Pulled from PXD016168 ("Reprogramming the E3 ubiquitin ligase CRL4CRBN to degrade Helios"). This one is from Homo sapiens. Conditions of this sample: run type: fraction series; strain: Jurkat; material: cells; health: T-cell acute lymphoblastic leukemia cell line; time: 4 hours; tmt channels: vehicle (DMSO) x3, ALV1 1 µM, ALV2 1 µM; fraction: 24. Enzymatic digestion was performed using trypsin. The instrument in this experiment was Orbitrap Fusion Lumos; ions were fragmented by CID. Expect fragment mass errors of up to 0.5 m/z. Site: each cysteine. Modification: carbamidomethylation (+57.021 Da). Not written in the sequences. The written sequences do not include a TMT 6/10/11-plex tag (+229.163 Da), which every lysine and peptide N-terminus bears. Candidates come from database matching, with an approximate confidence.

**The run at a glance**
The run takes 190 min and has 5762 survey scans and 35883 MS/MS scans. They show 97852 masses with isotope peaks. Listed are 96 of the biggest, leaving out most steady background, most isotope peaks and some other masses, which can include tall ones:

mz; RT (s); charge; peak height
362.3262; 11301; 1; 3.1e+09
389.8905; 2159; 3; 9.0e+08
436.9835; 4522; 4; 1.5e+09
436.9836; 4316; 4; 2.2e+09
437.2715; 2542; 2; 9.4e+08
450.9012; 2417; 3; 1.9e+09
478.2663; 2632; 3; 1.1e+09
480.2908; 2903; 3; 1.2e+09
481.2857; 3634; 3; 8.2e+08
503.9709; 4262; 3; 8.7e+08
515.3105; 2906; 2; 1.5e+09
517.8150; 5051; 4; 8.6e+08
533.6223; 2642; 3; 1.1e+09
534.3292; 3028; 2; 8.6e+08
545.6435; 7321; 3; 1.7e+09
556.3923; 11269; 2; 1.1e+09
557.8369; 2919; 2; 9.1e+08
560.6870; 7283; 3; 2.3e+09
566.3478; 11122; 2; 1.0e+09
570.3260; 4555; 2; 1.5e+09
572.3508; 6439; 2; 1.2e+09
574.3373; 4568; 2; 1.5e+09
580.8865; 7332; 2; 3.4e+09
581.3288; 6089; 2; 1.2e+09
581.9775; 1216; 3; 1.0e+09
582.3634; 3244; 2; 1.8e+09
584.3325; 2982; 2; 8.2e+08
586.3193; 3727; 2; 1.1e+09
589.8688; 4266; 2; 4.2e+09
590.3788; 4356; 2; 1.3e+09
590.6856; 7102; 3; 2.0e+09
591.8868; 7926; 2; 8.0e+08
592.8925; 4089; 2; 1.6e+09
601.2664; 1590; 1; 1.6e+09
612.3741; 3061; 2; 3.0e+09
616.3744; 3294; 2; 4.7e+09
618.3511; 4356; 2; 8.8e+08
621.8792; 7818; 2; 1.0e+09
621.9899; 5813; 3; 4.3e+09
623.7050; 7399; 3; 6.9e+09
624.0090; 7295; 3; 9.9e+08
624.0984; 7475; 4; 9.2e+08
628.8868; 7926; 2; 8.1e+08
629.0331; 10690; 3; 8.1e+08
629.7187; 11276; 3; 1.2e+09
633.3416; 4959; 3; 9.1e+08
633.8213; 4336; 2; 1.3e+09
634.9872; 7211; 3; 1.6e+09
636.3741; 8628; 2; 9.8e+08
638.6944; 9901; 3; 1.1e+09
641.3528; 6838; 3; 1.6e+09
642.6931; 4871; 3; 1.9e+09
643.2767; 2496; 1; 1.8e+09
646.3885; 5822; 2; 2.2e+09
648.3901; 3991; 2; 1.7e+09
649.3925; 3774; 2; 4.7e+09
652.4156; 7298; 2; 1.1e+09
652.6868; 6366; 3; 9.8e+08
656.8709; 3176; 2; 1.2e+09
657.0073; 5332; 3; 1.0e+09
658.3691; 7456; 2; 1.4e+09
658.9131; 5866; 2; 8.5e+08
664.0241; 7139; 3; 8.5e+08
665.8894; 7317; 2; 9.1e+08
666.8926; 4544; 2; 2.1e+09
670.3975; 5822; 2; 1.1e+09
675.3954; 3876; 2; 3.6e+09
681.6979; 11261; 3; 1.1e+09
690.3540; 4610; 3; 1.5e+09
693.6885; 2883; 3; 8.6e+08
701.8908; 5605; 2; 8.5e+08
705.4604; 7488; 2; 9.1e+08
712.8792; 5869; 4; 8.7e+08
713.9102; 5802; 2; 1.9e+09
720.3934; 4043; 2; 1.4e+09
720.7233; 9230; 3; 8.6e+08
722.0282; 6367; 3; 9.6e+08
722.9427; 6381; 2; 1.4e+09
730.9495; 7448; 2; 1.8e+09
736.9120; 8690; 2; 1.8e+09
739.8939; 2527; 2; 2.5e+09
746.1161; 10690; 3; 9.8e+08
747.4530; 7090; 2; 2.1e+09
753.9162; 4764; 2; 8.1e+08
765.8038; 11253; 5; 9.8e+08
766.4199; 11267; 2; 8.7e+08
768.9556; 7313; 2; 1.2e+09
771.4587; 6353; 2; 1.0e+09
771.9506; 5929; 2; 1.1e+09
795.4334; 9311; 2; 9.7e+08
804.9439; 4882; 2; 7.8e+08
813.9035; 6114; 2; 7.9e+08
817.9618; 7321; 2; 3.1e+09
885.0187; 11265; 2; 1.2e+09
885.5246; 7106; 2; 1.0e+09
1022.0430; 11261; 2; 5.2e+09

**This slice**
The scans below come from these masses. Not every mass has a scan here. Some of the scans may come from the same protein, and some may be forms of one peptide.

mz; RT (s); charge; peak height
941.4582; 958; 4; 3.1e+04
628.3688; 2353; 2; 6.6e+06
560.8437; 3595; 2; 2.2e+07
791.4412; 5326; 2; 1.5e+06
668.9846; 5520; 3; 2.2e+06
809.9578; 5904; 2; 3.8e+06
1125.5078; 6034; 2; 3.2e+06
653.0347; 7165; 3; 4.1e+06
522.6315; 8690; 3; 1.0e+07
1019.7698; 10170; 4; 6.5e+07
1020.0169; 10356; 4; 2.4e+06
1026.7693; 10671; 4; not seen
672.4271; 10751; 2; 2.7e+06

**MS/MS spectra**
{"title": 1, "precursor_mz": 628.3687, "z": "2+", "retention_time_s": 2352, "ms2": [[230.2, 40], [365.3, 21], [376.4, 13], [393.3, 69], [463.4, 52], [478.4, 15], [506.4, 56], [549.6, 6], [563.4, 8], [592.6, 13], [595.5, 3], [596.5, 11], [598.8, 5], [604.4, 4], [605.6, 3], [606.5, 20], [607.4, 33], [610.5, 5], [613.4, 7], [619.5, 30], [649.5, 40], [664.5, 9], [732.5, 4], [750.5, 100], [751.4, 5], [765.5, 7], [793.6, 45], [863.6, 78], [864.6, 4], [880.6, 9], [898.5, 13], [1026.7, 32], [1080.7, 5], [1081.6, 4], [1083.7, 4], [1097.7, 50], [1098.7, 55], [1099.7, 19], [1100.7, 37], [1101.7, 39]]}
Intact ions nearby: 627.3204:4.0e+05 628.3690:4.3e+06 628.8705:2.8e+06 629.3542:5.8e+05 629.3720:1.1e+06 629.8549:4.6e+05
What each peak is: 376.4 is y1 | 463.4 is y2 | 592.6 is y3 | 649.5 is y4 | 750.5 is y5 | 863.6 is y6 | 393.3 is b1 | 506.4 is b2 | 607.4 is b3 | 664.5 is b4 | 793.6 is b5 | 880.6 is b6 | 732.5 is y5-H2O | 365.3 is a1 | 478.4 is a2 | 765.5 is a5 | 619.5 is precursor-H2O(2+) | 751.4 is y5 13C | 864.6 is y6 13C
Matches:
1) YITGESK - confident, 99%
Protein: Heat shock protein HSP 90-beta (HSP90AB1, P08238) (or a close relative)

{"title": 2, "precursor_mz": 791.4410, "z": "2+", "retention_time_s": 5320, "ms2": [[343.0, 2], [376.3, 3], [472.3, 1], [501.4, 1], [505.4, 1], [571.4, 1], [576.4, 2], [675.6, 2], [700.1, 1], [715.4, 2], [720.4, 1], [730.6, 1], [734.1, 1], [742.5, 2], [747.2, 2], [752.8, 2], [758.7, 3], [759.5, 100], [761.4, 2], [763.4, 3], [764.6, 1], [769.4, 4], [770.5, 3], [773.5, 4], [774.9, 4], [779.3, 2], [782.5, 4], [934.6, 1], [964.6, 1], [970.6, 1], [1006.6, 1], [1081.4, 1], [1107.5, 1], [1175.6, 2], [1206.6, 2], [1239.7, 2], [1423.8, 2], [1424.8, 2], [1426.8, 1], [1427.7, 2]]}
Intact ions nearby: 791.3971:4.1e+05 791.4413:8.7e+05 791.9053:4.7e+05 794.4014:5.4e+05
What each peak is: 376.3 is y1 | 505.4 is y2 | 576.4 is y3 | 675.6 is y4 | 1239.7 is y10 | 1206.6 is b10 | 761.4 is b5-H2O | 782.5 is precursor-H2O(2+)
Matches:
1) LSAM[Oxidation]MGAVAEK - leaning, 80%
2) LSAMM[Oxidation]GAVAEK - doubtful, 10%
The fragments leave the site open.
Protein: N(6)-adenosine-methyltransferase catalytic subunit METTL3 (METTL3, Q86U44)

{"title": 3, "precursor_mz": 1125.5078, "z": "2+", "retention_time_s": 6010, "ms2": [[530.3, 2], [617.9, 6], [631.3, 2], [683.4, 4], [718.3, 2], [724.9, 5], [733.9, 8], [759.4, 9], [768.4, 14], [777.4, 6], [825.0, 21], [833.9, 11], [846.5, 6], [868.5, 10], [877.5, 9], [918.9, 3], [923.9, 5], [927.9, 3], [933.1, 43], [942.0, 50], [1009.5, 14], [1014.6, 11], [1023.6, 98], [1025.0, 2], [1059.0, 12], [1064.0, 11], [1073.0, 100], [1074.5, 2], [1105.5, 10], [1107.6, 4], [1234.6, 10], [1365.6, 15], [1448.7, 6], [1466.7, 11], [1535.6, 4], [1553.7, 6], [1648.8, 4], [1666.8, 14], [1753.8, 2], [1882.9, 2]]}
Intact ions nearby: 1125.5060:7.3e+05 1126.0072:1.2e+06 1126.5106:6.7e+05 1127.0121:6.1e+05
What each peak is: 530.3 is b2 | 631.3 is b3 | 718.3 is b4 | 846.5 is b5 | 1105.5 is b8 | 1234.6 is b9 | 617.9 is b9(2+) | 1365.6 is b10 | 683.4 is b10(2+) | 1466.7 is b11 | 733.9 is b11(2+) | 1553.7 is b12 | 777.4 is b12(2+) | 1666.8 is b13 | 833.9 is b13(2+) | 1753.8 is b14 | 877.5 is b14(2+) | 1882.9 is b15 | 942.0 is b15(2+) | 1023.6 is b16(2+) | 1073.0 is b17(2+) | 1448.7 is b11-H2O | 724.9 is b11-H2O(2+) | 1535.6 is b12-H2O | 768.4 is b12-H2O(2+) | 1648.8 is b13-H2O | 825.0 is b13-H2O(2+) | 933.1 is b15-H2O(2+) | 1014.6 is b16-H2O(2+) | 1064.0 is b17-H2O(2+) | 868.5 is y8-NH3 or b14-H2O(2+)
Matches:
1) YHTSQSGDEMTSLSEYVS - confident, 99%
Protein: Heat shock protein HSP 90-beta (HSP90AB1, P08238)

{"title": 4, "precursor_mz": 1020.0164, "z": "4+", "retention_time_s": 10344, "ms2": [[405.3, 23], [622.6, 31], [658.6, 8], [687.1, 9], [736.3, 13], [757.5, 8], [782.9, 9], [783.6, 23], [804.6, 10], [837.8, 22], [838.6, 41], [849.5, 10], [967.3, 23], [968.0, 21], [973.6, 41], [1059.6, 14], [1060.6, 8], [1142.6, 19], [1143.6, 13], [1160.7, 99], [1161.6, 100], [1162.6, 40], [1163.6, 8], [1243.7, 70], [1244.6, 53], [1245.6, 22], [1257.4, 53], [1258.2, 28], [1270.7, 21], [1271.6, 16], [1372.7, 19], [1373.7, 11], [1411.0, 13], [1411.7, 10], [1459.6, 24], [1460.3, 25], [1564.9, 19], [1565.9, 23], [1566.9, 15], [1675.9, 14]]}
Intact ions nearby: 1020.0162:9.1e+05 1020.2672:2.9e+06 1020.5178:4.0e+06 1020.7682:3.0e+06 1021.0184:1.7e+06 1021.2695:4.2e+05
What each peak is: 405.3 is y3 | 736.3 is y6 | 849.5 is y7 | 1059.6 is y9 | 1243.7 is y11 | 622.6 is y11(2+) | 1372.7 is y12 | 687.1 is y12(2+) | 1257.4 is y23(2+) | 1411.0 is y26(2+) | 1459.6 is y27(2+) | 757.5 is b5 | 1160.7 is b9 | 1564.9 is b13 | 1142.6 is b9-H2O | 1060.6 is y9 13C | 1244.6 is y11 13C | 1373.7 is y12 13C | 1565.9 is b13 13C
Matches:
1) ALDEVTSSQPPPLPPPPPPAQETQ[Deamidated]EPSPILDSEETR - doubtful, 30%
2) ALDEVTSSQPPPLPPPPPPAQ[Deamidated]ETQEPSPILDSEETR - doubtful, 30%
3) ALDEVTSSQ[Deamidated]PPPLPPPPPPAQETQEPSPILDSEETR - doubtful, 10%
4) ALDEVTSSQPPPLPPPPPPAQETQEPSPILDSEETR selected as M+1 - doubtful, 5%
Protein: Drebrin (DBN1, Q16643), if the peptide is right

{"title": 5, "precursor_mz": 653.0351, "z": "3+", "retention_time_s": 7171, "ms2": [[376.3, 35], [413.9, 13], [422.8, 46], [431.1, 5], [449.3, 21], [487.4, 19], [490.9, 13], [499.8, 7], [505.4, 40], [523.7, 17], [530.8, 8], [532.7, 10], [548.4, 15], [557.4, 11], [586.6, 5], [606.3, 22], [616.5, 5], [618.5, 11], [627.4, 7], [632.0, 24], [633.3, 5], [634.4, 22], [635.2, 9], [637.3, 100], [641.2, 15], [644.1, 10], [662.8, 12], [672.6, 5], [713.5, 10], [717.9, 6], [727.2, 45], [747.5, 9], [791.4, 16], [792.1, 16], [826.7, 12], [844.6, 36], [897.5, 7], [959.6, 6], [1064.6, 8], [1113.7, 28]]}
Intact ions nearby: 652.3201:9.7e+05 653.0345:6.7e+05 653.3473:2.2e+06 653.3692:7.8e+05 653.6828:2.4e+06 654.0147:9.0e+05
What each peak is: 376.3 is y1 | 505.4 is y2 | 618.5 is y3 | 747.5 is y4 | 844.6 is y5 | 422.8 is y5(2+) | 959.6 is y6 | 530.8 is y7(2+) | 487.4 is b3 | 713.5 is b5 | 897.5 is b7 | 449.3 is b7(2+) | 499.8 is b8(2+) | 1113.7 is b9 | 606.3 is b10(2+) | 727.2 is b12(2+) | 791.4 is b13(2+) | 490.9 is b8-H2O(2+) | 548.4 is b9-H2O(2+) | 717.9 is b12-H2O(2+) | 413.9 is b6(2+) or y5-H2O(2+) | 557.4 is b9(2+) or y8-H2O(2+)
Matches:
1) SAVPELATDPELEK - confident, 99%
Protein: N(6)-adenosine-methyltransferase catalytic subunit METTL3 (METTL3, Q86U44)

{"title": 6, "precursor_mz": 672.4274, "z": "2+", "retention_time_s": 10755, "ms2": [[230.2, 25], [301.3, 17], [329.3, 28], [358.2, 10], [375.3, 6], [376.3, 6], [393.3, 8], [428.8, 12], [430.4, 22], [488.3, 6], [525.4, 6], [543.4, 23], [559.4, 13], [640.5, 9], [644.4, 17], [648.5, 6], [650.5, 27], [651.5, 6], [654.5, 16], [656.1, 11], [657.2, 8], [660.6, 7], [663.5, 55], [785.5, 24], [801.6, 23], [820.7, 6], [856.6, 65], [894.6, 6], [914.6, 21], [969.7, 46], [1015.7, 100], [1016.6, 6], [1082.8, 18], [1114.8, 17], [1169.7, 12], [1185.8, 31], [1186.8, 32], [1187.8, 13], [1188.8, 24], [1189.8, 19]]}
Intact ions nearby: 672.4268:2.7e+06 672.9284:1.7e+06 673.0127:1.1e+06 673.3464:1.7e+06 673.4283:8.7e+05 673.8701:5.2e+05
What each peak is: 375.3 is y3 | 488.3 is y4 | 559.4 is y5 | 801.6 is y7 | 914.6 is y8 | 1015.7 is y9 | 329.3 is b1 | 430.4 is b2 | 543.4 is b3 | 785.5 is b5 | 856.6 is b6 | 969.7 is b7 | 1082.8 is b8 | 1169.7 is b9 | 358.2 is y3-NH3 | 525.4 is b3-H2O | 301.3 is a1 | 644.4 is a4 | 654.5 is b4-H2O or y6-H2O | 663.5 is precursor-H2O(2+) | 1016.6 is y9 13C
Matches:
1) VTLEIAILSR - confident, 99%
Protein: PAS domain-containing serine/threonine-protein kinase (PASK, Q96RG2)

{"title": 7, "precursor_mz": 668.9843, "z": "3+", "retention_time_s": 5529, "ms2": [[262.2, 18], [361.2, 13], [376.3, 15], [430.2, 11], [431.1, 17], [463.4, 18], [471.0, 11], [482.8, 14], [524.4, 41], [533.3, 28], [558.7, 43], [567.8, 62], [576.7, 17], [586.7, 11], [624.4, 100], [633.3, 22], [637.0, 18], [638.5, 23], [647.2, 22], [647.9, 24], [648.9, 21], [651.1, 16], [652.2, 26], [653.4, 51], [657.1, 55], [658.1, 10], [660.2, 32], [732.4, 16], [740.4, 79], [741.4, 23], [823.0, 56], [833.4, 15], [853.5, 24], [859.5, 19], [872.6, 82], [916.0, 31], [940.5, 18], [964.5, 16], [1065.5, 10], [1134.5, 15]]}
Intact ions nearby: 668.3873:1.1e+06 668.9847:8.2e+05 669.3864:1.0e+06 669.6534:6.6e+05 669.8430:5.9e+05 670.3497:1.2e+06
What each peak is: 262.2 is y2 | 361.2 is y3 | 524.4 is y4 | 653.4 is y5 | 740.4 is y6 | 853.5 is y7 | 940.5 is y8 | 471.0 is y8(2+) | 586.7 is y10(2+) | 651.1 is y11(2+) | 833.4 is b6 | 964.5 is b7 | 482.8 is b7(2+) | 1065.5 is b8 | 533.3 is b8(2+) | 576.7 is b9(2+) | 633.3 is b10(2+) | 823.0 is b13(2+) | 872.6 is b14(2+) | 916.0 is b15(2+) | 1134.5 is b9-H2O | 567.8 is b9-H2O(2+) | 624.4 is b10-H2O(2+) | 732.4 is b12-H2O(2+)
Matches:
1) SQSGDEMTSLSEYVSR - confident, 99%
Protein: Heat shock protein HSP 90-beta (HSP90AB1, P08238)

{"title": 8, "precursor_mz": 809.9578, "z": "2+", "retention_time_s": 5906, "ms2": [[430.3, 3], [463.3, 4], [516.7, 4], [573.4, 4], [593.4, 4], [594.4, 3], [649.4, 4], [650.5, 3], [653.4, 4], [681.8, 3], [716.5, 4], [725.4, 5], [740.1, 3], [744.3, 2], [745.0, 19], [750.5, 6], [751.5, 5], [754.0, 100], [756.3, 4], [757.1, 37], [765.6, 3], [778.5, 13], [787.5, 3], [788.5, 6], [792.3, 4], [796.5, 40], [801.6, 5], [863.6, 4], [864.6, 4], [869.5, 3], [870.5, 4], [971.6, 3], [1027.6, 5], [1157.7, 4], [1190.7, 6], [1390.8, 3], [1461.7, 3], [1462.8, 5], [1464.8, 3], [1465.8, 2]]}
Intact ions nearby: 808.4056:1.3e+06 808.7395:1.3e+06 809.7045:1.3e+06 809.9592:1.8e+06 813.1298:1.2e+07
Against scan 1, the neutral mass is about 363.18 Da heavier. Recurring here: that scan's y2, y4, y5 and y6. Shifted by that mass: that scan's b1 to 756.3 (b4 here), b2 to 869.5 (b5 here), b4 to 1027.6 (b7 here).
What each peak is: 463.3 is y2 | 649.4 is y4 | 750.5 is y5 | 863.6 is y6 | 430.3 is b2 | 593.4 is b3 | 756.3 is b4 | 869.5 is b5 | 1027.6 is b7
Matches:
1) SIYYITGESK - fairly confident, 90%
Protein: Heat shock protein HSP 90-beta (HSP90AB1, P08238) (or a close relative)

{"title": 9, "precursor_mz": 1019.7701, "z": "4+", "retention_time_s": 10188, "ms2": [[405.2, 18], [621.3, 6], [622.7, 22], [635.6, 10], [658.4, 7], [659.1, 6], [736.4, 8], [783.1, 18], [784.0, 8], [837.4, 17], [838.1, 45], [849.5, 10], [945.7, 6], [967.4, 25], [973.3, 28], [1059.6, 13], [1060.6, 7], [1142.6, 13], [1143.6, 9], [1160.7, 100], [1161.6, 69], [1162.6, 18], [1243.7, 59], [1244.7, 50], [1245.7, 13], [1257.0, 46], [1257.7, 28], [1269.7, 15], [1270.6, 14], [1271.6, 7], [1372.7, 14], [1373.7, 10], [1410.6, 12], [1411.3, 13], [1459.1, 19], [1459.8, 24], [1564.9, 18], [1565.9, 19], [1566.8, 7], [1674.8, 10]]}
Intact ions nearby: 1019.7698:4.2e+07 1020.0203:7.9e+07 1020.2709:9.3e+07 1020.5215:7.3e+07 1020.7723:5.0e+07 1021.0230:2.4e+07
What each peak is: 405.2 is y3 | 621.3 is y5 | 736.4 is y6 | 849.5 is y7 | 1059.6 is y9 | 1243.7 is y11 | 622.7 is y11(2+) | 1372.7 is y12 | 1257.0 is y23(2+) | 1410.6 is y26(2+) | 1459.1 is y27(2+) | 658.4 is b4 | 945.7 is b7 | 1160.7 is b9 | 1257.7 is b10 | 1564.9 is b13 | 783.1 is b13(2+) | 1142.6 is b9-H2O | 1060.6 is y9 13C | 1161.6 is b9 13C | 1244.7 is y11 13C | 1373.7 is y12 13C | 1565.9 is b13 13C
Matches:
1) ALDEVTSSQPPPLPPPPPPAQETQEPSPILDSEETR - fairly confident, 90%
Protein: Drebrin (DBN1, Q16643)

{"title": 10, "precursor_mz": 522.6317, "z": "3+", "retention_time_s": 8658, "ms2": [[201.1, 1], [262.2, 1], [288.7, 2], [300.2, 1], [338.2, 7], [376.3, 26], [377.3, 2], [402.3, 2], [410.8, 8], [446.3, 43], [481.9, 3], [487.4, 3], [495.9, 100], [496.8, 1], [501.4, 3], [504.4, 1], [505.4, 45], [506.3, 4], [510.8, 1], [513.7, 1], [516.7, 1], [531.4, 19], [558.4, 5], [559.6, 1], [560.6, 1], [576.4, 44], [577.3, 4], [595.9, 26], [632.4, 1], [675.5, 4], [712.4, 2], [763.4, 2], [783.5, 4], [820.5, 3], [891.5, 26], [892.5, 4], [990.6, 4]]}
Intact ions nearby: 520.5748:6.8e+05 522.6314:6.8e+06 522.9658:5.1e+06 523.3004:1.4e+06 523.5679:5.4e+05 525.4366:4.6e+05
What each peak is: 376.3 is y1 | 505.4 is y2 | 576.4 is y3 | 675.5 is y4 | 338.2 is y4(2+) | 501.4 is b3 | 632.4 is b4 | 763.4 is b5 | 820.5 is b6 | 410.8 is b6(2+) | 891.5 is b7 | 446.3 is b7(2+) | 990.6 is b8 | 495.9 is b8(2+) | 531.4 is b9(2+) | 595.9 is b10(2+) | 558.4 is y3-H2O | 377.3 is y1 13C | 506.3 is y2 13C | 559.6 is y3-H2O 13C | 577.3 is y3 13C | 892.5 is b7 13C
Matches:
1) LSAMMGAVAEK - confident, 99%
Protein: N(6)-adenosine-methyltransferase catalytic subunit METTL3 (METTL3, Q86U44)

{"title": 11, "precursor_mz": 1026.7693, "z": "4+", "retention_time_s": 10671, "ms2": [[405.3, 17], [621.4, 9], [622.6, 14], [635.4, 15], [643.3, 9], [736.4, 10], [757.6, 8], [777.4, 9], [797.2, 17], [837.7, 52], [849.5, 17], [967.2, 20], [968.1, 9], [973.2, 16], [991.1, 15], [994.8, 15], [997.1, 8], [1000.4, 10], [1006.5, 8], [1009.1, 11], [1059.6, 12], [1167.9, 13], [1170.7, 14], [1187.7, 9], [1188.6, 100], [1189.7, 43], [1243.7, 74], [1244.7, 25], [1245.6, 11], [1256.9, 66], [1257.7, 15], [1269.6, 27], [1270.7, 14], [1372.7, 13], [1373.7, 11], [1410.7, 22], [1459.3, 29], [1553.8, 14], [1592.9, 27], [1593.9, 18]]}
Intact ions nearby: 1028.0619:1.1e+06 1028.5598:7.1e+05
What each peak is: 405.3 is y3 | 621.4 is y5 | 736.4 is y6 | 849.5 is y7 | 1059.6 is y9 | 1243.7 is y11 | 622.6 is y11(2+) | 1372.7 is y12 | 1256.9 is y23(2+) | 757.6 is b5 | 1188.6 is b9 | 1592.9 is b13 | 797.2 is b13(2+) | 991.1 is b17(2+) | 1187.7 is b21(2+) | 1170.7 is b9-H2O | 1189.7 is b9 13C | 1244.7 is y11 13C | 1373.7 is y12 13C | 1593.9 is b13 13C
Matches:
1) ALDEVTS[Formyl]SQPPPLPPPPPPAQETQEPSPILDSEETR - doubtful, 15%
2) ALDEVTSS[Formyl]QPPPLPPPPPPAQETQEPSPILDSEETR - doubtful, 10%
3) ALDEVT[Formyl]SSQPPPLPPPPPPAQETQEPSPILDSEETR - doubtful, 10%
The fragments leave the site open.
Protein: Drebrin (DBN1, Q16643), if the peptide is right

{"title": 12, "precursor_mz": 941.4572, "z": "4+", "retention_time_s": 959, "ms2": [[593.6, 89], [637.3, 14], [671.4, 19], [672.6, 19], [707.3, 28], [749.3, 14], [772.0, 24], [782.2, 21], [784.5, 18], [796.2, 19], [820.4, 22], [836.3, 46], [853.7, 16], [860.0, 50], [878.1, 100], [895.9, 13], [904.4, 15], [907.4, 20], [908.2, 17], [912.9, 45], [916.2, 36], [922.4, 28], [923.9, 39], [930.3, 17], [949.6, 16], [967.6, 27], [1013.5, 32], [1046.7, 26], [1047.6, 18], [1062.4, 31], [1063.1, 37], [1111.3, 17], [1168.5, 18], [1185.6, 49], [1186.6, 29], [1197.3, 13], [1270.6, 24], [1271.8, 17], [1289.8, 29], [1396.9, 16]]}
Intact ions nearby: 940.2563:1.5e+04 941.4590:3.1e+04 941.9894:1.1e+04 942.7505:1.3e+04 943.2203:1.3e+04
What each peak is: 749.3 is y7 | 878.1 is y8 | 1185.6 is y11 | 593.6 is y11(2+) | 772.0 is y14(2+) | 820.4 is y15(2+) | 1046.7 is y20(2+) | 1111.3 is y21(2+) | 1270.6 is b10 | 1062.4 is b19(2+) | 1168.5 is y11-NH3 or b21(2+) | 1186.6 is y11 13C | 1271.8 is b10 13C
Matches:
1) LGLGIDEDEVAAEEPNAAVPDEIPPLEGDEDASR selected as M+1 - tentative, 40%
2) LGLGIDEDEVAAEEPN[Deamidated]AAVPDEIPPLEGDEDASR - doubtful, 15%
Deamidation and a 13C precursor both add about 1 Da.
Protein: Heat shock protein HSP 90-beta (HSP90AB1, P08238), if the peptide is right

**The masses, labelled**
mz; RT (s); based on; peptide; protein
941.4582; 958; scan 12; LGLGIDEDEVAAEEPNAAVPDEIPPLEGDEDASR selected as M+1 (only a guess); HSP90AB1, if the peptide is right
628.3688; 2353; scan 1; YITGESK; HSP90AB1 (or a close relative)
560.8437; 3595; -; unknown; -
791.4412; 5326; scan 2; LSAM[Oxidation]MGAVAEK (site uncertain); METTL3
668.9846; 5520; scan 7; SQSGDEMTSLSEYVSR; HSP90AB1
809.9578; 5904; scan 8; SIYYITGESK; HSP90AB1 (or a close relative)
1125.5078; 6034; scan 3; YHTSQSGDEMTSLSEYVS; HSP90AB1
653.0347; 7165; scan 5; SAVPELATDPELEK; METTL3
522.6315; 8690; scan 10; LSAMMGAVAEK; METTL3
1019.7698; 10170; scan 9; ALDEVTSSQPPPLPPPPPPAQETQEPSPILDSEETR; DBN1
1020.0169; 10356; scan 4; ALDEVTSSQPPPLPPPPPPAQETQ[Deamidated]EPSPILDSEETR (only a guess); DBN1, if the peptide is right
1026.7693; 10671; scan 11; ALDEVTS[Formyl]SQPPPLPPPPPPAQETQEPSPILDSEETR (only a guess); DBN1, if the peptide is right
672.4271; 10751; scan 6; VTLEIAILSR; PASK

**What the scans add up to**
- Scans 1, 3, 7 and 8: 4 peptides of Heat shock protein HSP 90-beta (HSP90AB1, P08238). These scans cover residues 457-475 and 482-491 of its 724 residues. 2 of the peptides could also come from a close relative. Scan 12 may belong here too.
- Scans 2, 5 and 10: 2 peptides of N(6)-adenosine-methyltransferase catalytic subunit METTL3 (METTL3, Q86U44). These scans cover residues 67-80 and 153-163 of its 580 residues.